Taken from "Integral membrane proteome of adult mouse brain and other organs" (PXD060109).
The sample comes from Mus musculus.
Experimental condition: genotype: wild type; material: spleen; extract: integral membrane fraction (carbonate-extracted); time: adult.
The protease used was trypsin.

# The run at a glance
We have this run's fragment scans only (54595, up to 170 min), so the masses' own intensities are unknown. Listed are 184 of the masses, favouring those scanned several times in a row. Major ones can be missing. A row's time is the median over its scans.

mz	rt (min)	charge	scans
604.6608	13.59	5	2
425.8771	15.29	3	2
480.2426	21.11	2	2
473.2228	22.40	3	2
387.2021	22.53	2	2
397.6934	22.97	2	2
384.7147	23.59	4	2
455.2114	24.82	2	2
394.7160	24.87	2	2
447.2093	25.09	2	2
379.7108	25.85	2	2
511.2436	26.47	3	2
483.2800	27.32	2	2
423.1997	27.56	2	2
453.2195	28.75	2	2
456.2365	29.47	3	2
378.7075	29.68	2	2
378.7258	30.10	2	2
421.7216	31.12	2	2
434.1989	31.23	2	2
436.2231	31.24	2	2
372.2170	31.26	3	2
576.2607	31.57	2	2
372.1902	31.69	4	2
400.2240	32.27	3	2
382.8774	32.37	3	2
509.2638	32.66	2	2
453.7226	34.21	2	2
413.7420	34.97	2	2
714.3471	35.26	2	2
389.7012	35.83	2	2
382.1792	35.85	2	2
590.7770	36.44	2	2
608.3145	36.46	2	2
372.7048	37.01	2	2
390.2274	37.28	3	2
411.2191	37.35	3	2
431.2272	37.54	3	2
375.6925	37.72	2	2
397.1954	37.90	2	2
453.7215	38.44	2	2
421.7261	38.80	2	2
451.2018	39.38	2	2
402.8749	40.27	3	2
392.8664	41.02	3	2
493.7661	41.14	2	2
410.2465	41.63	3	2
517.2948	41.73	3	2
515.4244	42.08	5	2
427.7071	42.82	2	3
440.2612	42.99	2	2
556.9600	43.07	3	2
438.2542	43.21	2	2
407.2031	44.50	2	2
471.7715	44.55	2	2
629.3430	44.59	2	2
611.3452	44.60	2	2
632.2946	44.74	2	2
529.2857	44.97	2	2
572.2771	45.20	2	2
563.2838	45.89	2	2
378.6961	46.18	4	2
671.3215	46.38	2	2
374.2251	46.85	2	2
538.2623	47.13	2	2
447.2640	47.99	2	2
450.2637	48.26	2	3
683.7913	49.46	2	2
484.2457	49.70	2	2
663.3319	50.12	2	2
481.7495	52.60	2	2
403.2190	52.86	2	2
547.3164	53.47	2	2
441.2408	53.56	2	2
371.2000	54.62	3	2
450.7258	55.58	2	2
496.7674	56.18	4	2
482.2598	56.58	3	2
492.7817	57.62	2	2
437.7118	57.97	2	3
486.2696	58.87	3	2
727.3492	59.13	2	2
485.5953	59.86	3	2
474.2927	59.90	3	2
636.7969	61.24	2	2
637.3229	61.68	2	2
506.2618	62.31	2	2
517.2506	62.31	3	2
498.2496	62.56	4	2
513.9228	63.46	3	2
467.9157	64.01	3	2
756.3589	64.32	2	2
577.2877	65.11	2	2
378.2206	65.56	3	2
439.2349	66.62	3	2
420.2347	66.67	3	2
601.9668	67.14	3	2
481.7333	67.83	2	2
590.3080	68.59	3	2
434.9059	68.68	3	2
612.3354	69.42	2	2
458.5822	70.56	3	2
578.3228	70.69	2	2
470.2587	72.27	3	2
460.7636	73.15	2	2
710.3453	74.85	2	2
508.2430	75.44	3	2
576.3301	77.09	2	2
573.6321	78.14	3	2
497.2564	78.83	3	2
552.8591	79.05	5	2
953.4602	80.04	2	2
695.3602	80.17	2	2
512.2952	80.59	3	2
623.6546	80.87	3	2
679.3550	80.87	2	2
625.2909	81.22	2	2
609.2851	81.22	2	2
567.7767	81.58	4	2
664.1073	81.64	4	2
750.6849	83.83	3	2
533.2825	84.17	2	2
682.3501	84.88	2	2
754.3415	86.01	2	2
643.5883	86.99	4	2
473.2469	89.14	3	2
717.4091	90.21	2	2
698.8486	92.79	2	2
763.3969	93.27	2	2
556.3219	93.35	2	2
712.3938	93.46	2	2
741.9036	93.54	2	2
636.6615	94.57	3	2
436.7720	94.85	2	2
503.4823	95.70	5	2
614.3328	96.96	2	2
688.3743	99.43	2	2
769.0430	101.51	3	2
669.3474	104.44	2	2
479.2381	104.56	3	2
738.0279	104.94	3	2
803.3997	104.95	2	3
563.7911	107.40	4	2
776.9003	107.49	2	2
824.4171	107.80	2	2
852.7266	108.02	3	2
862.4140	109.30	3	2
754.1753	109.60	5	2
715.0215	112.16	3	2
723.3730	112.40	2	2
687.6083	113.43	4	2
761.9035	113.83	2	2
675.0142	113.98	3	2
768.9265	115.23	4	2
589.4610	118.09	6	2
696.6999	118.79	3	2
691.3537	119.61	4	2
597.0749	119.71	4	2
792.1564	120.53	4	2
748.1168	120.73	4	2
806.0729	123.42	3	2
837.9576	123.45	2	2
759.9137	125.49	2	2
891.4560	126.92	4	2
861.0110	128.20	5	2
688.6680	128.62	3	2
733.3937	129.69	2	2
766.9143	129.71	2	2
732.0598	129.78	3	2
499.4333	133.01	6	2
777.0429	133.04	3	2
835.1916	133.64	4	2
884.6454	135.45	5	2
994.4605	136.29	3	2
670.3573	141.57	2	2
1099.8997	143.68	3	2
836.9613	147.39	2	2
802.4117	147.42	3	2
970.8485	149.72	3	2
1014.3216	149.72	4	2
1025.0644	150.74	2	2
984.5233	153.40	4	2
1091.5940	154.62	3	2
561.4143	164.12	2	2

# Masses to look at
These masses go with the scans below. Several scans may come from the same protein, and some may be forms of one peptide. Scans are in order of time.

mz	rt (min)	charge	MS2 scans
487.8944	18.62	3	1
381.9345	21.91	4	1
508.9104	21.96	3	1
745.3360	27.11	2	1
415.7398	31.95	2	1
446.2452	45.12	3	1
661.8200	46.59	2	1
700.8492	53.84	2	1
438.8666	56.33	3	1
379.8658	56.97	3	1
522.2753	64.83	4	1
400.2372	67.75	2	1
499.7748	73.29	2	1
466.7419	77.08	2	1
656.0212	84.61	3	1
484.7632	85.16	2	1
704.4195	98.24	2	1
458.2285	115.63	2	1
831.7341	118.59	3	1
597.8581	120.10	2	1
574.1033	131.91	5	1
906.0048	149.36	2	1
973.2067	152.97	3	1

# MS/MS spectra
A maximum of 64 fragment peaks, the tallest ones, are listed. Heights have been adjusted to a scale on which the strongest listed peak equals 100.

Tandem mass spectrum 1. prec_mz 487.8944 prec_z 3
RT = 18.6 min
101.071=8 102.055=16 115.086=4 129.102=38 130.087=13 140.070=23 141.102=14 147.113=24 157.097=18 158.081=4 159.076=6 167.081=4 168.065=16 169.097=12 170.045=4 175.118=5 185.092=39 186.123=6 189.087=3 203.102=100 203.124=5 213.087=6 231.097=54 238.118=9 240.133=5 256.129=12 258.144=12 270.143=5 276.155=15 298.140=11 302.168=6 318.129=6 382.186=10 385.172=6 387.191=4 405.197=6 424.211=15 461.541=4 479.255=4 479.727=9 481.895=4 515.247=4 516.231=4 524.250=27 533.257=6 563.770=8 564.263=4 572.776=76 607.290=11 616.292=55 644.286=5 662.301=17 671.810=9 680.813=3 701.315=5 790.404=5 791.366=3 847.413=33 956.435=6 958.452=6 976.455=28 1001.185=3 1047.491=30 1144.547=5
Best candidate: TESPAEGKEQEEK, confident
Source protein: Matrin-3 (Matr3, Q8K310)
Assignments: [(203.102, "y3^2"), (572.776, "y10^2"), (616.292, "y11^2"), (231.097, "b2"), (185.092, "int. SP"), (129.102, "y1-H2O"), (847.413, "y7"), (1047.491, "y9"), (976.455, "y8"), (524.250, "y9^2"), (147.113, "y1"), (157.097, "int. SP-CO"), (662.301, "y5"), (102.055, "imm(E)"), (424.211, "y7^2"), (276.155, "y2"), (141.102, "int. PA-CO"), (130.087, "y1-NH3"), (256.129, "int. SPA"), (258.144, "y2-H2O"), (169.097, "int. PA"), (607.290, "y11-H2O^2"), (298.140, "int. PAE"), (382.186, "y10^3"), (671.810, "y12-H2O^2"), (238.118, "int. SPA-H2O"), (479.727, "y8-H2O^2"), (101.071, "imm(Q)"), (563.770, "y10-H2O^2"), (213.087, "b2-H2O"), (405.197, "y3"), (318.129, "b3"), (533.257, "y4"), (385.172, "int. ESPA"), (958.452, "y8-H2O"), (186.123, "int. GK"), (1144.547, "y10"), (644.286, "y5-H2O"), (516.231, "y4-NH3"), (515.247, "y4-H2O"), (564.263, "y10-NH3^2"), (481.895, "precursor-H2O^3"), (387.191, "y3-H2O"), (167.081, "int. SP-H2O"), (680.813, "y12^2")]

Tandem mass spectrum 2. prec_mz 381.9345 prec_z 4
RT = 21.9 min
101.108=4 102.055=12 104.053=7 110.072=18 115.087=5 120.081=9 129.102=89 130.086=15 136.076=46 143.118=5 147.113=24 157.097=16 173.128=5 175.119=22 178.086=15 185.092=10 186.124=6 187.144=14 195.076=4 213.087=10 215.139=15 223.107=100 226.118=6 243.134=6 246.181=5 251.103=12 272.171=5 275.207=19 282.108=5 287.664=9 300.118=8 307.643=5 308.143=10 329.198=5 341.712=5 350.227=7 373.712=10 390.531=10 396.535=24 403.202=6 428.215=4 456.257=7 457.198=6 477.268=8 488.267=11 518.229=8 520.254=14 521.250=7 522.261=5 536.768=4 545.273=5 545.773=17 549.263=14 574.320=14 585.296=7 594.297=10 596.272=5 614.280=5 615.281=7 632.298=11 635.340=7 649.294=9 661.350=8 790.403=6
Best candidate: SYSPDGKESPSDKK, confident
Source protein: Matrin-3 (Matr3, Q8K310)
Assignments: [(223.107, "a2"), (129.102, "y1-H2O"), (136.076, "imm(Y)"), (147.113, "y1"), (396.535, "y11^3"), (275.207, "y2"), (545.773, "y10^2"), (157.097, "int. SP-CO"), (130.086, "y1-NH3"), (574.320, "y5"), (102.055, "imm(E)"), (251.103, "b2"), (185.092, "int. SP"), (213.087, "int. PD"), (594.297, "y11^2"), (287.664, "y5^2"), (477.268, "y4"), (661.350, "y6"), (300.118, "int. SPD"), (585.296, "y11-H2O^2"), (186.124, "int. GK"), (790.403, "y7"), (614.280, "int. PDGKES"), (282.108, "int. SPD-H2O"), (101.108, "imm(K)"), (536.768, "y10-H2O^2"), (428.215, "int. PSDK")]

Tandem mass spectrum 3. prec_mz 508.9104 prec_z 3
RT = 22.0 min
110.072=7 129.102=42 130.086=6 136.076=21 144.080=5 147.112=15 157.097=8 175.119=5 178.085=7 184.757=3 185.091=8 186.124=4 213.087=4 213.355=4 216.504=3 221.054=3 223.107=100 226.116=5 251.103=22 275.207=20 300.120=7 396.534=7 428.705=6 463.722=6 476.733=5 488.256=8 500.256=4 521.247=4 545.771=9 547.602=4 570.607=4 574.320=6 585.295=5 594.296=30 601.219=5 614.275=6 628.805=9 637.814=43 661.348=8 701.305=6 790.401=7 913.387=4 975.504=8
Same neutral mass as scan 2, at another charge and at about the same time. Shared peaks include scan 2's y1, y2, y5, y6, y7, y10^2, y11^2 and y11^3.
Best candidate: SYSPDGKESPSDKK, confident
Source protein: Matrin-3 (Matr3, Q8K310)
Assignments: [(223.107, "a2"), (637.814, "y12^2"), (129.102, "y1-H2O"), (594.296, "y11^2"), (251.103, "b2"), (136.076, "imm(Y)"), (275.207, "y2"), (147.112, "y1"), (545.771, "y10^2"), (628.805, "y12-H2O^2"), (488.256, "y9^2"), (185.091, "int. SP"), (157.097, "int. SP-CO"), (661.348, "y6"), (975.504, "y9"), (396.534, "y11^3"), (300.120, "int. SPD"), (790.401, "y7"), (614.275, "int. PDGKES"), (574.320, "y5"), (130.086, "y1-NH3"), (585.295, "y11-H2O^2"), (186.124, "int. GK"), (213.087, "int. PD")]

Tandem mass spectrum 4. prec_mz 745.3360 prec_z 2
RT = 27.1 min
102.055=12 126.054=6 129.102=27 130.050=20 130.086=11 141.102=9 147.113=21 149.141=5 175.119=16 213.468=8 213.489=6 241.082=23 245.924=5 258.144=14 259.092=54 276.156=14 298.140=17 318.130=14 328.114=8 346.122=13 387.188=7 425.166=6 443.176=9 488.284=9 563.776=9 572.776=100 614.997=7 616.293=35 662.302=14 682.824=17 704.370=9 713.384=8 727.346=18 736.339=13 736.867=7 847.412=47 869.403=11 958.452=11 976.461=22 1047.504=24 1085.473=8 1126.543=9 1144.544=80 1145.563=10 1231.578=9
Relative to scan 1, the neutral mass is about 28.00 Da heavier. Recurring here: scan 1's y2, y5, y7, y8, y9, y10, y10^2 and y11^2. Moved by the same mass: scan 1's b2 to 259.092, b3 to 346.122.
Best candidate: [Formyl]-TESPAEGKEQEEK, leaning or T[Formyl]ESPAEGKEQEEK, doubtful
Source protein: Matrin-3 (Matr3, Q8K310)
Assignments, assuming the first: [(572.776, "y10^2"), (1144.544, "y10"), (259.092, "b2"), (847.412, "y7"), (616.293, "y11^2"), (129.102, "y1-H2O"), (1047.504, "y9"), (241.082, "b2-H2O"), (976.461, "y8"), (147.113, "y1"), (130.050, "b1"), (298.140, "int. PAE"), (276.156, "y2"), (318.130, "a3"), (662.302, "y5"), (258.144, "y2-H2O"), (346.122, "b3"), (102.055, "a1"), (130.086, "y1-NH3"), (958.452, "y8-H2O"), (1231.578, "y11"), (1126.543, "y10-H2O"), (563.776, "y10-H2O^2"), (443.176, "b4"), (328.114, "b3-H2O"), (1085.473, "b10"), (387.188, "y3-H2O"), (425.166, "b4-H2O")]

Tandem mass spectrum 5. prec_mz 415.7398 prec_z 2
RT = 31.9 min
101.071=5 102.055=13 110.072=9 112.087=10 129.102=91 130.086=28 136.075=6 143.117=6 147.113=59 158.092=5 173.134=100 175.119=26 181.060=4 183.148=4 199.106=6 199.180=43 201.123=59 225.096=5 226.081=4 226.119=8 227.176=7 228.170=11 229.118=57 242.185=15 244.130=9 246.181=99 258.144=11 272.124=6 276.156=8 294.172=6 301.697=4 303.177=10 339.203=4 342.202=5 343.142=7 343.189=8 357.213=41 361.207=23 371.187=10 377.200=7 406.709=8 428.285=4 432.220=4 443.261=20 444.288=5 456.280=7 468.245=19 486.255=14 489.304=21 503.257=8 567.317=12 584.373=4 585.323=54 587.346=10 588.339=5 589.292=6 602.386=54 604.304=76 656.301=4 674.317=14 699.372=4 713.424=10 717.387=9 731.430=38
Best candidate: LITAEQR, fairly confident
Assignments: [(604.304, "y5"), (199.180, "a2"), (175.119, "y1"), (102.055, "imm(E)"), (112.087, "imm(R-NH3)"), (303.177, "y2"), (717.387, "y6"), (503.257, "y4"), (227.176, "b2"), (101.071, "imm(Q)"), (158.092, "y1-NH3"), (432.220, "y3"), (699.372, "y6-H2O")]

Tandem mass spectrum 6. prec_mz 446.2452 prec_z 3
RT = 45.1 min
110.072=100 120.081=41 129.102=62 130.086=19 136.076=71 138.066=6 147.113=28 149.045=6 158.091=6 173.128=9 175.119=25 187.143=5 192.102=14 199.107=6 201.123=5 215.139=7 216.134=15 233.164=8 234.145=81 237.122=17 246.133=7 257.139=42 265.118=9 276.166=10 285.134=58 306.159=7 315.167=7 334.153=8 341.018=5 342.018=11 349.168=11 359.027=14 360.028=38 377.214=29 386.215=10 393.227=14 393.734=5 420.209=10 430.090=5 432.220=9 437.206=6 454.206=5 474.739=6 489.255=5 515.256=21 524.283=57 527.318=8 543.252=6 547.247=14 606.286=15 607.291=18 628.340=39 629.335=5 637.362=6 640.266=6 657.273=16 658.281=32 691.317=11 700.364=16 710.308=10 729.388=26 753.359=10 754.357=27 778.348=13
Best candidate: AKKGEDALFTTR, confident
Source protein: Translocation protein SEC62 (Sec62, Q8BU14)
Assignments: [(524.283, "y4"), (120.081, "imm(F)"), (377.214, "y3"), (175.119, "y1"), (700.364, "b7"), (276.166, "y2"), (306.159, "b6-H2O^2"), (315.167, "b6^2"), (637.362, "y5"), (158.091, "y1-NH3")]
Another precursor seems to contribute: HFWADSK, charge 2, m/z 445.71; its peaks: y1 147.113, y2 234.145, b2 285.134, y4 420.209, y5 606.286, b5 657.273, y6 753.359

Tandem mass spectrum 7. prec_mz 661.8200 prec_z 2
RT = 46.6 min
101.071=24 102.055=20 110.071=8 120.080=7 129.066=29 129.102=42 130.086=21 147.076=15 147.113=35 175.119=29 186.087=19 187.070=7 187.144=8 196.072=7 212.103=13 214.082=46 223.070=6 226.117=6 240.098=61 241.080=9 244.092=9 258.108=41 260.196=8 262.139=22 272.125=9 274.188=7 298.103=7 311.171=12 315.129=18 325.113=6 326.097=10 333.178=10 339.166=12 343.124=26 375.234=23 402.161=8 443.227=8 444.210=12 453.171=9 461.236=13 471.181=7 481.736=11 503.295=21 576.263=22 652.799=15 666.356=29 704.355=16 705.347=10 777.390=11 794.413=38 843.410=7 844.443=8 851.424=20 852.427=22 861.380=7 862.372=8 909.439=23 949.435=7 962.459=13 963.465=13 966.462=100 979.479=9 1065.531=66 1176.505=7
Best candidate: EQVGDQYQTVR, confident
Source protein: Laminin subunit beta-2 (Lamb2, Q61292)
Assignments: [(966.462, "y8"), (1065.531, "y9"), (240.098, "b2-H2O"), (258.108, "b2"), (794.413, "y6"), (175.119, "y1"), (666.356, "y5"), (101.071, "imm(Q)"), (375.234, "y3"), (909.439, "y7"), (503.295, "y4"), (102.055, "a1"), (339.166, "b3-H2O"), (777.390, "y6-NH3"), (272.125, "int. VGD"), (241.080, "b2-NH3"), (244.092, "int. DQ"), (274.188, "y2"), (949.435, "y8-NH3")]

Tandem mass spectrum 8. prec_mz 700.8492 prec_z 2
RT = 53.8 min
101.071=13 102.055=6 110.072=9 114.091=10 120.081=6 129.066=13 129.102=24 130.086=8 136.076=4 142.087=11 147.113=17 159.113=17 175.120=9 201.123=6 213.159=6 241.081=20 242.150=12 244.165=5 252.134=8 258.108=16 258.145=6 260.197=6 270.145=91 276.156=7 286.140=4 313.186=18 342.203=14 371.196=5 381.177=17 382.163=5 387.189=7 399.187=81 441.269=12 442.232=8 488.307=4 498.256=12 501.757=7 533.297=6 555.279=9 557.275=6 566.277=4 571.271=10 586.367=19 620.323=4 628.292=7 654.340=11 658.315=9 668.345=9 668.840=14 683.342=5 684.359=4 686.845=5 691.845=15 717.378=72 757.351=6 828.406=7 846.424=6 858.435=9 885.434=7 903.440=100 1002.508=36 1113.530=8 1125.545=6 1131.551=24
Best candidate: [Formyl]-IQEVGEPSKEEK, leaning
Source protein: Translocation protein SEC62 (Sec62, Q8BU14), if the peptide is right
Assignments: [(903.440, "y8"), (270.145, "b2"), (399.187, "b3"), (717.378, "y6"), (1002.508, "y9"), (1131.551, "y10"), (129.102, "y1-H2O"), (313.186, "int. PSK"), (381.177, "b3-H2O"), (147.113, "y1"), (258.108, "int. QE"), (691.845, "precursor-H2O^2"), (101.071, "imm(Q)"), (242.150, "a2"), (498.256, "b4"), (142.087, "b1"), (571.271, "int. PSKEE"), (114.091, "a1"), (555.279, "b5"), (442.232, "int. EPSK"), (130.086, "y1-NH3"), (252.134, "b2-H2O"), (1113.530, "y10-H2O"), (276.156, "y2"), (828.406, "y7-H2O"), (885.434, "y8-H2O"), (387.189, "y3-H2O"), (501.757, "y9^2"), (846.424, "y7"), (258.145, "y2-H2O"), (533.297, "y4"), (557.275, "y10-H2O^2"), (102.055, "imm(E)"), (1125.545, "b10"), (382.163, "b3-NH3"), (371.196, "a3"), (620.323, "y5"), (566.277, "y10^2"), (286.140, "int. EVG")]

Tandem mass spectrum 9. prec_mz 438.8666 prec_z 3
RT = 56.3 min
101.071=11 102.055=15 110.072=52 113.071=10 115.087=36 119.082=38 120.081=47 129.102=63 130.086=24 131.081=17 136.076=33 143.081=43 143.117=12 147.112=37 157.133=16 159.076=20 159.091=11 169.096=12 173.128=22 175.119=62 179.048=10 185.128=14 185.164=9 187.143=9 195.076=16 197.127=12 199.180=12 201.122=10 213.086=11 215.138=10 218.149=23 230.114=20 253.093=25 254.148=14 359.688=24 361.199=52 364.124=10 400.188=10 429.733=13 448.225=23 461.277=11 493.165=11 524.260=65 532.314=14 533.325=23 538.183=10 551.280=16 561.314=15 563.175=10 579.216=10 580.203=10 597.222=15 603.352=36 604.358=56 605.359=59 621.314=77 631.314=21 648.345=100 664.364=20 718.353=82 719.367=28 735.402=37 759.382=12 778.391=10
Best candidate: NTEHDPPYWR, confident
Source protein: Mannosyl-oligosaccharide glucosidase (Mogs, Q80UM7)
Assignments: [(621.314, "y4"), (524.260, "y3"), (175.119, "y1"), (110.072, "imm(H)"), (361.199, "y2"), (136.076, "imm(Y)"), (359.688, "y5^2"), (597.222, "b5"), (102.055, "imm(E)"), (159.091, "imm(W)"), (579.216, "b5-H2O"), (580.203, "b5-NH3")]

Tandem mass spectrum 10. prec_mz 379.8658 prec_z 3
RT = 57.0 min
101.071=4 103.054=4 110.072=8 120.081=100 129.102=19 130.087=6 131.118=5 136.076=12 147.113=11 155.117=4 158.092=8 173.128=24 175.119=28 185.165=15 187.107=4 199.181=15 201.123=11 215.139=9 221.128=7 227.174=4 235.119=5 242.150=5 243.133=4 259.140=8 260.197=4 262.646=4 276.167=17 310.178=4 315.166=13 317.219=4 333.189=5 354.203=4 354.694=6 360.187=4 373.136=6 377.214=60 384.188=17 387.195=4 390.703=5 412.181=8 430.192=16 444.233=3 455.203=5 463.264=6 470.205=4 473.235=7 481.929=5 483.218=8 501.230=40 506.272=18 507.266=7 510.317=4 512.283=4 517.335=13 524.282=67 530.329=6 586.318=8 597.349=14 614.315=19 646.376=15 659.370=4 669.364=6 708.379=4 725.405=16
Against scan 6, the neutral mass is about 199.14 Da lighter. The peaks in common include scan 6's y1, y2, y3 and y4. Moved by the same mass: scan 6's b7 to 501.230 (b5 here).
Best candidate: KGEDALFTTR, fairly confident
Source protein: Translocation protein SEC62 (Sec62, Q8BU14)
Assignments: [(120.081, "imm(F)"), (524.282, "y4"), (377.214, "y3"), (501.230, "b5"), (175.119, "y1"), (614.315, "b6"), (506.272, "y4-H2O"), (276.167, "y2"), (430.192, "b4"), (315.166, "b3"), (586.318, "a6"), (483.218, "b5-H2O"), (412.181, "b4-H2O"), (259.140, "y2-NH3"), (158.092, "y1-NH3"), (473.235, "b9-H2O^2"), (373.136, "int. GEDA"), (262.646, "y4^2"), (310.178, "y5-H2O^2"), (360.187, "y3-NH3")]

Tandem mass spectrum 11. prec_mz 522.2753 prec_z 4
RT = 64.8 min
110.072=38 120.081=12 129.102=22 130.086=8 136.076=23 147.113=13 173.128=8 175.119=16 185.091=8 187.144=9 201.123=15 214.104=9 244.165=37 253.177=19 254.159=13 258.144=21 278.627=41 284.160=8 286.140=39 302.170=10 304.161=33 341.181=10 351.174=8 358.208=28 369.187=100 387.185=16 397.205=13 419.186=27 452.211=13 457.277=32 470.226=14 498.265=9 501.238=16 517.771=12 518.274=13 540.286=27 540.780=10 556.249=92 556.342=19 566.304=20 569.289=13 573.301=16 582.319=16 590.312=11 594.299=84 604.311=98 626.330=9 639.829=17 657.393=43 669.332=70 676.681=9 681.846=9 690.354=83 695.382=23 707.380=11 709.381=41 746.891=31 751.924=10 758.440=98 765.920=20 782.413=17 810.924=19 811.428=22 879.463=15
Best candidate: RPDPGALTDRQPLLHDRE, confident
Source protein: Lysosomal membrane ascorbate-dependent ferrireductase CYB561A3 (Cyb561a3, Q6P1H1)
Assignments: [(369.187, "b3"), (604.311, "b11^2"), (556.249, "y4"), (594.299, "b6"), (690.354, "y11^2"), (669.332, "y5"), (709.381, "b13^2"), (278.627, "y4^2"), (110.072, "imm(H)"), (304.161, "y2"), (746.891, "y12^2"), (419.186, "y3"), (540.286, "b10^2"), (811.428, "y14^2 13C"), (765.920, "b14^2"), (566.304, "a6"), (810.924, "y14^2"), (782.413, "y6"), (639.829, "y10^2"), (501.238, "int. TDRQ"), (573.301, "y15^3"), (582.319, "y9^2"), (879.463, "y7"), (254.159, "b2"), (517.771, "precursor-H2O^4"), (707.380, "b7"), (498.265, "y12^3"), (681.846, "y11-NH3^2"), (351.174, "b3-H2O")]

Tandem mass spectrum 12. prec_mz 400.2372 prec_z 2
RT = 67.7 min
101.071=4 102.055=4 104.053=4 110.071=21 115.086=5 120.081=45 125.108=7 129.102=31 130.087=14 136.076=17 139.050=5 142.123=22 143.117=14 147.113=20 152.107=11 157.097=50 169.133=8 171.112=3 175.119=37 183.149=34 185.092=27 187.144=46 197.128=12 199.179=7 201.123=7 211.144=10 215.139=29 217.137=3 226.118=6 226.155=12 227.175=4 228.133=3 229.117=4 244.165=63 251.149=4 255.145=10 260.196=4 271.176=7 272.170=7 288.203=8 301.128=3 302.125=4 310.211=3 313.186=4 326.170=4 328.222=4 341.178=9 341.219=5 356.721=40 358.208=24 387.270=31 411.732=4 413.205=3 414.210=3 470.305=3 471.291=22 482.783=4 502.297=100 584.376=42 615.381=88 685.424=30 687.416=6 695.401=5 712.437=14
Best candidate: SPIDVIR, confident
Source protein: Polypeptide N-acetylgalactosaminyltransferase 12 (Galnt12, Q8BGT9)
Assignments: [(502.297, "y4"), (615.381, "y5"), (157.097, "a2"), (356.721, "y6^2"), (175.119, "y1"), (387.270, "y3"), (185.092, "b2"), (712.437, "y6"), (288.203, "y2"), (271.176, "y2-NH3"), (695.401, "y6-NH3"), (326.170, "int. PID"), (413.205, "b4")]

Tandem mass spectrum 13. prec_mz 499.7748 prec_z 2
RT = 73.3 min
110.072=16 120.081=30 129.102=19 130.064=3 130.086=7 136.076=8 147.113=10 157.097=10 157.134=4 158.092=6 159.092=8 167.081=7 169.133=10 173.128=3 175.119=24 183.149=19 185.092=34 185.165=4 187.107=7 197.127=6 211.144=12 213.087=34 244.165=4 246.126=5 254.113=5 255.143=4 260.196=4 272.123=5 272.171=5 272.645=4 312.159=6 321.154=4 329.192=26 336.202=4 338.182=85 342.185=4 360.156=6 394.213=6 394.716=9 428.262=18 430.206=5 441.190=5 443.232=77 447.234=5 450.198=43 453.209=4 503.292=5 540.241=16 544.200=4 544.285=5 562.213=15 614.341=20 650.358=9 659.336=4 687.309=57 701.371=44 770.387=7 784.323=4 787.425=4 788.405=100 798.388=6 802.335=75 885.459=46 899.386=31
Best candidate: LPSSWVGPR, confident
Source protein: Lysosomal membrane ascorbate-dependent ferrireductase CYB561A3 (Cyb561a3, Q6P1H1)
Assignments: [(788.405, "y7"), (443.232, "y8^2"), (885.459, "y8"), (701.371, "y6"), (329.192, "y3"), (175.119, "y1"), (614.341, "y5"), (183.149, "a2"), (428.262, "y4"), (211.144, "b2"), (159.092, "imm(W)"), (770.387, "y7-H2O"), (158.092, "y1-NH3"), (272.171, "y2"), (272.123, "int. PSS"), (430.206, "int. SWVG"), (254.113, "int. PSS-H2O"), (342.185, "y6-H2O^2"), (255.143, "y2-NH3")]
Another precursor seems to contribute: VPDFSDYR, charge 2, m/z 499.73; its peaks: b2 197.127, y2 338.182, y3 453.209, y4 540.241, y5 687.309, y6 802.335, y7 899.386

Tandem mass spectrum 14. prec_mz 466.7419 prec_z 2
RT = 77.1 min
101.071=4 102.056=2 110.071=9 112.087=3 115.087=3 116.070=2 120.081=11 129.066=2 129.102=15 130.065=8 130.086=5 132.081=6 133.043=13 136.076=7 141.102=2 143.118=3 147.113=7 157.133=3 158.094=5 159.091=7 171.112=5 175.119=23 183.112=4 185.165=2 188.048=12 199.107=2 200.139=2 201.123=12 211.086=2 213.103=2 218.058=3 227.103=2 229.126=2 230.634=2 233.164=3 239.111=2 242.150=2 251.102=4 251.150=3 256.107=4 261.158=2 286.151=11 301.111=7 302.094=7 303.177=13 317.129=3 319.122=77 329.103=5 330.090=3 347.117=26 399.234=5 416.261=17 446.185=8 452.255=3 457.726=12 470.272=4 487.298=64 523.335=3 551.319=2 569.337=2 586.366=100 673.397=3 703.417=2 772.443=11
Best candidate: C[Carbamidomethyl]WVALGAR, confident
Source protein: Mannosyl-oligosaccharide glucosidase (Mogs, Q80UM7)
Assignments: [(586.366, "y6"), (319.122, "a2"), (487.298, "y5"), (347.117, "b2"), (175.119, "y1"), (416.261, "y4"), (133.043, "a1"), (303.177, "y3"), (772.443, "y7"), (286.151, "y3-NH3"), (446.185, "b3"), (159.091, "imm(W)"), (158.094, "y1-NH3"), (399.234, "y4-NH3"), (329.103, "b2-H2O"), (171.112, "int. VA"), (470.272, "y5-NH3"), (101.071, "int. GA-CO"), (143.118, "int. VA-CO"), (112.087, "imm(R-NH3)"), (242.150, "int. ALG"), (229.126, "y2-NH3"), (129.066, "int. GA"), (569.337, "y6-NH3")]

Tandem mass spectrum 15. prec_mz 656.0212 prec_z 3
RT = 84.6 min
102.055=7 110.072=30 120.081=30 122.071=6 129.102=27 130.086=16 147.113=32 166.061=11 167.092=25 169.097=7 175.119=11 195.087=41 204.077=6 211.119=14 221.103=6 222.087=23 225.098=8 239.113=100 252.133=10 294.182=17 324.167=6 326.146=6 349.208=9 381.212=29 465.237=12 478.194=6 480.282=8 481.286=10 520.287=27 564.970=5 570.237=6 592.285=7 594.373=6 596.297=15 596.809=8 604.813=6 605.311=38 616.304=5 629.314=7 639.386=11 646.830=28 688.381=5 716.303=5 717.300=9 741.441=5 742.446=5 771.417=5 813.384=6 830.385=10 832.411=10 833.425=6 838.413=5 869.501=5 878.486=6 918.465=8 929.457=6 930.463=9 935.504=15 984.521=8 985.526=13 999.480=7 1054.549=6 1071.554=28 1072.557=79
Best candidate: HSVPVPATELGSTELVTTK, confident
Source protein: Tumor necrosis factor receptor superfamily member 13C (Tnfrsf13c, Q9D8D0)
Assignments: [(147.113, "y1"), (110.072, "imm(H)"), (520.287, "b5"), (129.102, "y1-H2O"), (130.086, "y1-NH3"), (935.504, "y9"), (349.208, "y3"), (918.465, "b9"), (225.098, "b2"), (102.055, "imm(E)"), (324.167, "b3"), (878.486, "y8"), (771.417, "b8-H2O"), (688.381, "b7")]
Another precursor seems to contribute: THSDQFLVSFK, charge 2, m/z 654.83; its peaks: b2 239.113, y2 294.182, b3 326.146, y3 381.212, y4 480.282, b6 716.303

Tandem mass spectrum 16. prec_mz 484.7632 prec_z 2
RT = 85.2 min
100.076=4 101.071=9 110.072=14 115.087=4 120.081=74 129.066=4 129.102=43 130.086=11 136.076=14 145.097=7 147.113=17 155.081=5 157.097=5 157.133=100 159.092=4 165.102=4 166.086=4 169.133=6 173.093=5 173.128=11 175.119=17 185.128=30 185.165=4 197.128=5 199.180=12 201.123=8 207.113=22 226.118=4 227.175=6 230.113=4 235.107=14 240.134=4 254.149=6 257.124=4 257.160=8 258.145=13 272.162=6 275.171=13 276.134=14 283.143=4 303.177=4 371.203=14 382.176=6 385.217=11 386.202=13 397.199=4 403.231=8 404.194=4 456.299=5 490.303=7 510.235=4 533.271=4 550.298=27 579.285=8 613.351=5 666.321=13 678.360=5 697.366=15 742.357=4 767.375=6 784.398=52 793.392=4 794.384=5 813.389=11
Best candidate: ALSFFQQK, confident
Source protein: Semaphorin-4A (Sema4a, Q62178)
Assignments: [(157.133, "a2"), (120.081, "imm(F)"), (784.398, "y6"), (129.102, "y1-H2O"), (185.128, "b2"), (550.298, "y4"), (207.113, "int. SF-CO"), (147.113, "y1"), (697.366, "y5"), (276.134, "int. FQ"), (235.107, "int. SF"), (275.171, "y2"), (386.202, "y3-NH3"), (258.145, "y2-NH3"), (130.086, "y1-NH3"), (173.128, "int. LS-CO"), (385.217, "y3-H2O"), (101.071, "imm(Q)"), (257.160, "y2-H2O"), (201.123, "int. LS"), (403.231, "y3"), (272.162, "b3"), (254.149, "b3-H2O"), (767.375, "y6-NH3"), (382.176, "int. SFF"), (404.194, "int. FQQ"), (510.235, "int. SFFQ"), (257.124, "int. QQ"), (533.271, "y4-NH3")]

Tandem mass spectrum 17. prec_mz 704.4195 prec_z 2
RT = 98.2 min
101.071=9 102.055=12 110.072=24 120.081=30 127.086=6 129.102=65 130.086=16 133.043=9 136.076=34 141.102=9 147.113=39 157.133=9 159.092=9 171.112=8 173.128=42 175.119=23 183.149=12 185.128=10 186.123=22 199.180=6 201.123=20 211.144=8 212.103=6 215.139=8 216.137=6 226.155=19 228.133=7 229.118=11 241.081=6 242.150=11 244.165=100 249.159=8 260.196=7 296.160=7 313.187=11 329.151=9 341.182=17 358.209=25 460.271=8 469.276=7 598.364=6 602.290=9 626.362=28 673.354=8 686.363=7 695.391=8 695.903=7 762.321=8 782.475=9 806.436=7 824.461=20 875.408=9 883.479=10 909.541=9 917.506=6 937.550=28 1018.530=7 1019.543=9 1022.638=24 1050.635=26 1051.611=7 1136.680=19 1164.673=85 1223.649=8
Best candidate: GRDLALPTLLNPK, confident
Source protein: Mannosyl-oligosaccharide glucosidase (Mogs, Q80UM7)
Assignments: [(244.165, "y2"), (1164.673, "b11"), (129.102, "y1-H2O"), (147.113, "y1"), (937.550, "b9"), (626.362, "b6"), (1050.635, "b10"), (358.209, "y3"), (1022.638, "a10"), (201.123, "int. DL-CO"), (824.461, "b8"), (226.155, "y2-H2O"), (1136.680, "a11"), (341.182, "y3-NH3"), (130.086, "y1-NH3"), (183.149, "int. LP-CO"), (229.118, "int. DL"), (185.128, "int. LA"), (157.133, "int. LA-CO"), (782.475, "y7"), (460.271, "b9-H2O^2"), (215.139, "int. TL"), (211.144, "int. LP"), (695.903, "precursor-NH3^2"), (469.276, "b9^2"), (228.133, "int. LN"), (212.103, "int. NP"), (598.364, "a6")]

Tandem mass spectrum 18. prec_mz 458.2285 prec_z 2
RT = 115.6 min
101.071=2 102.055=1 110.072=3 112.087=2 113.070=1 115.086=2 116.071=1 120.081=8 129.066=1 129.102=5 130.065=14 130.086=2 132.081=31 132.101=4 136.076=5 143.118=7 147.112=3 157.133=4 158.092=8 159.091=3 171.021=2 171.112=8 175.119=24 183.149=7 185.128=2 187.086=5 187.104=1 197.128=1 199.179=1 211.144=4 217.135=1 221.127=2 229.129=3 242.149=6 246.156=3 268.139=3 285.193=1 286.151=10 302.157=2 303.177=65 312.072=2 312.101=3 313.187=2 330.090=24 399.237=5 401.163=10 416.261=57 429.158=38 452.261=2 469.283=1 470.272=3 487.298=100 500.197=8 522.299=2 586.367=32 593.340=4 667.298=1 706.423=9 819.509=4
Compared with scan 14, this peptide measures about 17.03 Da lighter. Recurring here: scan 14's y1, y3, y4, y5 and y6. Moved by the same mass: scan 14's b2 to 330.090, b3 to 429.158.
Best candidate: C[Pyro-carbamidomethyl]WVALGAR, leaning
Source protein: Mannosyl-oligosaccharide glucosidase (Mogs, Q80UM7), if the peptide is right
Assignments: [(487.298, "y5"), (303.177, "y3"), (416.261, "y4"), (429.158, "b3"), (586.367, "y6"), (330.090, "b2"), (175.119, "y1"), (401.163, "a3"), (286.151, "y3-NH3"), (171.112, "int. VA"), (500.197, "b4"), (158.092, "y1-NH3"), (143.118, "int. VA-CO"), (242.149, "int. ALG"), (399.237, "y4-NH3"), (157.133, "int. AL-CO"), (246.156, "y2"), (470.272, "y5-NH3"), (159.091, "imm(W)"), (229.129, "y2-NH3"), (112.087, "imm(R-NH3)"), (101.071, "int. GA-CO"), (185.128, "int. AL"), (313.187, "int. ALGA"), (129.066, "int. GA")]

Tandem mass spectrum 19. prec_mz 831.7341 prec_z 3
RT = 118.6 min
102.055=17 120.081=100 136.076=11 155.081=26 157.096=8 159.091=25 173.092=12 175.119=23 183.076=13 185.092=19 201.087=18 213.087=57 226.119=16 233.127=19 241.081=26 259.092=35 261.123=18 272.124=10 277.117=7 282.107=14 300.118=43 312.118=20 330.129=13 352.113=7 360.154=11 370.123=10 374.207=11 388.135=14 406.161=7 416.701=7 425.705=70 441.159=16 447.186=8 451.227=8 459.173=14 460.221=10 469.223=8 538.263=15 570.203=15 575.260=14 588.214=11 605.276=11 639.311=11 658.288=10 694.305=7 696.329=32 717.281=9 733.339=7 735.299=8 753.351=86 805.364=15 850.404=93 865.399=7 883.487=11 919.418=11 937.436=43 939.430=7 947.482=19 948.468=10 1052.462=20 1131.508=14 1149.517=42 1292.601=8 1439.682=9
Best candidate: HGSYNVFWSSNPGLPQLTDM[Oxidation]VK, tentative or EPC[Carbamidomethyl]GVPNGSYYRPEGTLERRR, doubtful
Source protein: Mannosyl-oligosaccharide glucosidase (Mogs, Q80UM7), if the peptide is right
Assignments, assuming the first: [(120.081, "imm(F)"), (159.091, "imm(W)"), (947.482, "y8"), (805.364, "b7"), (883.487, "y8-CH4SO"), (136.076, "imm(Y)"), (658.288, "b6")]
Another precursor seems to contribute: EAEEEFWQNQHPQPYIFPDSPGGTSFER, charge 4, m/z 831.37; its peaks: y1 175.119, b2 201.087, b3 330.129, y3 451.227, b4 459.173, y4 538.263, b5 588.214, y5 639.311, y6 696.329, y7 753.351, y8 850.404, y9 937.436, y10 1052.462, y11 1149.517

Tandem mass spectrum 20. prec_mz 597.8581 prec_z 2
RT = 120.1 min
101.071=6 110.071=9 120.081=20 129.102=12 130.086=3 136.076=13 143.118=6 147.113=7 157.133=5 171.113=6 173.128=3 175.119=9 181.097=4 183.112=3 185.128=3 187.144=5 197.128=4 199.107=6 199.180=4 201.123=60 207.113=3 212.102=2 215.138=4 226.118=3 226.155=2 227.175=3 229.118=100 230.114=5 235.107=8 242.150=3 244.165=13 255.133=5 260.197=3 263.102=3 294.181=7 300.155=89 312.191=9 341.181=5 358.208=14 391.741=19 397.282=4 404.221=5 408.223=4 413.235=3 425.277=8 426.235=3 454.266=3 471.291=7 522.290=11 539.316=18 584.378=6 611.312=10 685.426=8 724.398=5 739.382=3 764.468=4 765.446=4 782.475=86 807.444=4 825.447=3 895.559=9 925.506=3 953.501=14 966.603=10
Compared with scan 17, the neutral mass is about 213.12 Da lighter. Shared peaks include scan 17's y1, y2, y3 and y7. Shifted by that mass: scan 17's b6 to 413.235 (b4 here).
Best candidate: DLALPTLLNPK, confident
Source protein: Mannosyl-oligosaccharide glucosidase (Mogs, Q80UM7)
Assignments: [(229.118, "b2"), (300.155, "b3"), (782.475, "y7"), (201.123, "a2"), (391.741, "y7^2"), (539.316, "int. PTLLN"), (358.208, "y3"), (244.165, "y2"), (129.102, "y1-H2O"), (966.603, "y9"), (895.559, "y8"), (312.191, "int. LPT"), (685.426, "y6"), (425.277, "int. LPTL"), (147.113, "y1"), (294.181, "int. LPT-H2O"), (471.291, "y4"), (199.107, "int. PT"), (584.378, "y5"), (171.113, "int. PT-CO"), (157.133, "int. LA-CO"), (187.144, "int. TL-CO"), (341.181, "y3-NH3"), (197.128, "int. TL-H2O"), (215.138, "int. TL"), (199.180, "int. LL-CO"), (765.446, "y7-NH3"), (764.468, "y7-H2O"), (181.097, "int. PT-H2O"), (130.086, "y1-NH3"), (454.266, "y4-NH3"), (413.235, "b4"), (185.128, "int. LA"), (227.175, "int. LL"), (212.102, "int. NP"), (226.155, "y2-H2O")]

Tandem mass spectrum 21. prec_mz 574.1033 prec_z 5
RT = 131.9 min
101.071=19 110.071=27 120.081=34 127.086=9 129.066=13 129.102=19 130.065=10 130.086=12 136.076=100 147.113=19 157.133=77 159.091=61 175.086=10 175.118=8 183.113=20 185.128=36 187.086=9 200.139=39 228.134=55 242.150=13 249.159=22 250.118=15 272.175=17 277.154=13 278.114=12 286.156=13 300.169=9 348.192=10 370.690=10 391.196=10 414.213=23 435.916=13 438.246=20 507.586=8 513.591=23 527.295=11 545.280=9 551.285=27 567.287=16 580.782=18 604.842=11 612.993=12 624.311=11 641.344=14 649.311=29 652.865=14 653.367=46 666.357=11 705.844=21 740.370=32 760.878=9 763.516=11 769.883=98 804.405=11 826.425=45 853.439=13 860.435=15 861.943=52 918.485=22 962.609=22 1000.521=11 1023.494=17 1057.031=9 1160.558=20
Best candidate: GAVWLNINYLALGALHHYGHVEGPHK, confident
Source protein: Mannosyl-oligosaccharide glucosidase (Mogs, Q80UM7)
Assignments: [(136.076, "imm(Y)"), (769.883, "y14^2"), (157.133, "int. LA-CO"), (159.091, "imm(W)"), (228.134, "b3"), (861.943, "y16^2"), (826.425, "y15^2"), (200.139, "a3"), (185.128, "int. LA"), (649.311, "y11^2"), (551.285, "y15^3"), (110.071, "imm(H)"), (513.591, "y14^3"), (414.213, "b4"), (918.485, "y17^2"), (249.159, "int. YL-CO"), (1160.558, "y10"), (438.246, "y4"), (147.113, "y1"), (101.071, "a2"), (129.102, "y1-H2O"), (580.782, "y10^2"), (272.175, "int. WL-CO"), (1023.494, "y9"), (567.287, "y5"), (860.435, "y8"), (250.118, "int. NY-CO"), (641.344, "b6"), (277.154, "int. YL"), (242.150, "int. ALG"), (286.156, "int. VW"), (129.066, "b2"), (130.086, "y1-NH3"), (278.114, "int. NY"), (527.295, "b5"), (666.357, "y6"), (624.311, "b6-NH3"), (391.196, "int. INY"), (348.192, "int. YLA"), (1057.031, "y19^2"), (760.878, "y14-H2O^2"), (300.169, "int. WL")]

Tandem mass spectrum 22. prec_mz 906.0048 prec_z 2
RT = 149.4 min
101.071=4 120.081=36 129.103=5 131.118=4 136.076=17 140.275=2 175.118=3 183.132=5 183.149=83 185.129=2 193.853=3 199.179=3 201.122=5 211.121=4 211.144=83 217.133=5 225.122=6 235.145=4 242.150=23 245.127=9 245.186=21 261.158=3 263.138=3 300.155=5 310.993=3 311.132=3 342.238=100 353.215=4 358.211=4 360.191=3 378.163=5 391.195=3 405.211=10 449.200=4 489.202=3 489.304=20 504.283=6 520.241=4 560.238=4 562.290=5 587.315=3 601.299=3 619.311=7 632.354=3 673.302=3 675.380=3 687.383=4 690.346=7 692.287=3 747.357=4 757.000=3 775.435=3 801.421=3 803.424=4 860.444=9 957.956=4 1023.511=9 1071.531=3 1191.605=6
Best candidate: LQYVDALGYVSLFPLL, confident
Source protein: Mannosyl-oligosaccharide glucosidase (Mogs, Q80UM7)
Assignments: [(342.238, "y3"), (211.144, "int. PL"), (183.149, "int. PL-CO"), (120.081, "imm(F)"), (242.150, "b2"), (245.186, "y2"), (489.304, "y4"), (136.076, "imm(Y)"), (405.211, "b3"), (860.444, "b8"), (245.127, "int. FP"), (1023.511, "b9"), (619.311, "b5"), (690.346, "b6"), (225.122, "b2-NH3"), (504.283, "b4"), (1191.605, "b11-H2O"), (201.122, "int. SL"), (378.163, "int. YVD"), (300.155, "int. DAL"), (217.133, "int. FP-CO"), (803.424, "b7"), (449.200, "int. YVDA"), (101.071, "imm(Q)"), (235.145, "int. YV-CO"), (358.211, "int. LFP"), (261.158, "int. LF"), (775.435, "a7"), (391.195, "int. QYV"), (601.299, "b5-H2O"), (263.138, "int. YV"), (185.129, "int. AL")]

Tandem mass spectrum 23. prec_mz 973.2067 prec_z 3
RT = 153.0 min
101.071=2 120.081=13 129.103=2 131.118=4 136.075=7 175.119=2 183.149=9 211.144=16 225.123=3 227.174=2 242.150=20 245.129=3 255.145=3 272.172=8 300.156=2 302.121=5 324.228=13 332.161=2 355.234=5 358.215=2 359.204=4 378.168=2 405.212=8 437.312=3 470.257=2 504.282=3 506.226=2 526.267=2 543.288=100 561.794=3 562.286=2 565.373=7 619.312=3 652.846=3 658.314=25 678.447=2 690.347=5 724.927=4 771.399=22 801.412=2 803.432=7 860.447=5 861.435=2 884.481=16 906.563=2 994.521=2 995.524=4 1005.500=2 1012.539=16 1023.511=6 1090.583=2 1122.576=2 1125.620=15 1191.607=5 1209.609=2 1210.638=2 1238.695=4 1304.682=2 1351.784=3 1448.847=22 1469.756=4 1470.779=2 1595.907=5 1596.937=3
Against scan 22, this peptide measures about 1106.60 Da heavier. Shared peaks include scan 22's b2, b3, b4, b5, b6, b7, b8 and b9. Moved by the same mass: scan 22's y2 to 1351.784 (y12 here), y3 to 1448.847 (y13 here), y4 to 1595.907 (y14 here).
Best candidate: LQYVDALGYVSLFPLLLQLLDPSSPR, confident
Source protein: Mannosyl-oligosaccharide glucosidase (Mogs, Q80UM7)
Assignments: [(543.288, "y5"), (658.314, "y6"), (771.399, "y7"), (1448.847, "y13"), (242.150, "b2"), (884.481, "y8"), (1012.539, "y9"), (211.144, "int. PL"), (1125.620, "y10"), (324.228, "int. PLL"), (120.081, "imm(F)"), (183.149, "int. PL-CO"), (405.212, "b3"), (272.172, "y2"), (136.075, "imm(Y)"), (803.432, "b7"), (565.373, "int. PLLLQ"), (1023.511, "b9"), (1595.907, "y14"), (690.347, "b6"), (860.447, "b8"), (355.234, "int. LLQ"), (1191.607, "b11-H2O"), (359.204, "y3"), (724.927, "y13^2"), (1238.695, "y11"), (995.524, "y9-NH3"), (1469.756, "b13"), (437.312, "int. PLLL"), (225.123, "b2-NH3"), (504.282, "b4"), (1351.784, "y12"), (255.145, "y2-NH3"), (245.129, "int. FP"), (619.312, "b5"), (994.521, "y9-H2O"), (300.156, "int. DAL"), (227.174, "int. LL"), (1209.609, "b11"), (378.168, "int. YVD"), (470.257, "int. QLLD"), (526.267, "y5-NH3"), (1005.500, "b9-H2O"), (101.071, "imm(Q)"), (1304.682, "b12-H2O"), (506.226, "int. QYVD"), (175.119, "y1"), (1122.576, "b10")]

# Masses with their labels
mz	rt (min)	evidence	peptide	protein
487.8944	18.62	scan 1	TESPAEGKEQEEK	Matr3
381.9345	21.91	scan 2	SYSPDGKESPSDKK	Matr3
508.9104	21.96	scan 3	SYSPDGKESPSDKK	Matr3
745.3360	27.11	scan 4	[Formyl]-TESPAEGKEQEEK (site uncertain)	Matr3
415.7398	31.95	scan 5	LITAEQR	-
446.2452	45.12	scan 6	AKKGEDALFTTR	Sec62
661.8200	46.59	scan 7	EQVGDQYQTVR	Lamb2
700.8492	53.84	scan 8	[Formyl]-IQEVGEPSKEEK (uncertain)	Sec62, if the peptide is right
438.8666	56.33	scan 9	NTEHDPPYWR	Mogs
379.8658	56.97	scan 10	KGEDALFTTR	Sec62
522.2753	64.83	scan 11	RPDPGALTDRQPLLHDRE	Cyb561a3
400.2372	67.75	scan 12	SPIDVIR	Galnt12
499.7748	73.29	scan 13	LPSSWVGPR	Cyb561a3
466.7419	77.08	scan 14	C[Carbamidomethyl]WVALGAR	Mogs
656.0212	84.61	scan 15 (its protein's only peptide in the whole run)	HSVPVPATELGSTELVTTK	Tnfrsf13c (rests on one peptide)
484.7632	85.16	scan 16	ALSFFQQK	Sema4a
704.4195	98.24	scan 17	GRDLALPTLLNPK	Mogs
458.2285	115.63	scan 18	C[Pyro-carbamidomethyl]WVALGAR (uncertain)	Mogs, if the peptide is right
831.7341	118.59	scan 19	HGSYNVFWSSNPGLPQLTDM[Oxidation]VK (uncertain)	Mogs, if the peptide is right
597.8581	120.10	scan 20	DLALPTLLNPK	Mogs
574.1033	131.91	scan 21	GAVWLNINYLALGALHHYGHVEGPHK	Mogs
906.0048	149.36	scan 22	LQYVDALGYVSLFPLL	Mogs
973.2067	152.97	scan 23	LQYVDALGYVSLFPLLLQLLDPSSPR	Mogs

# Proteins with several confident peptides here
- Scans 1, 2, 3 and 4: 2 peptides of Matrin-3 (Matr3, Q8K310). These scans cover residues 596-609 and 617-629 of its 846 residues.
- Scans 6 and 10: 2 peptides of Translocation protein SEC62 (Sec62, Q8BU14). These scans cover residues 64-75 of its 398 residues. Scan 8 may belong here too.
- Scans 9, 14, 17, 20, 21, 22 and 23: 7 peptides of Mannosyl-oligosaccharide glucosidase (Mogs, Q80UM7). These scans cover residues 561-573, 599-606, 680-705 and 739-774 of its 834 residues. Scans 18 and 19 may belong here too.
- Scans 11 and 13: 2 peptides of Lysosomal membrane ascorbate-dependent ferrireductase CYB561A3 (Cyb561a3, Q6P1H1). These scans cover residues 68-76 and 225-242 of its 242 residues.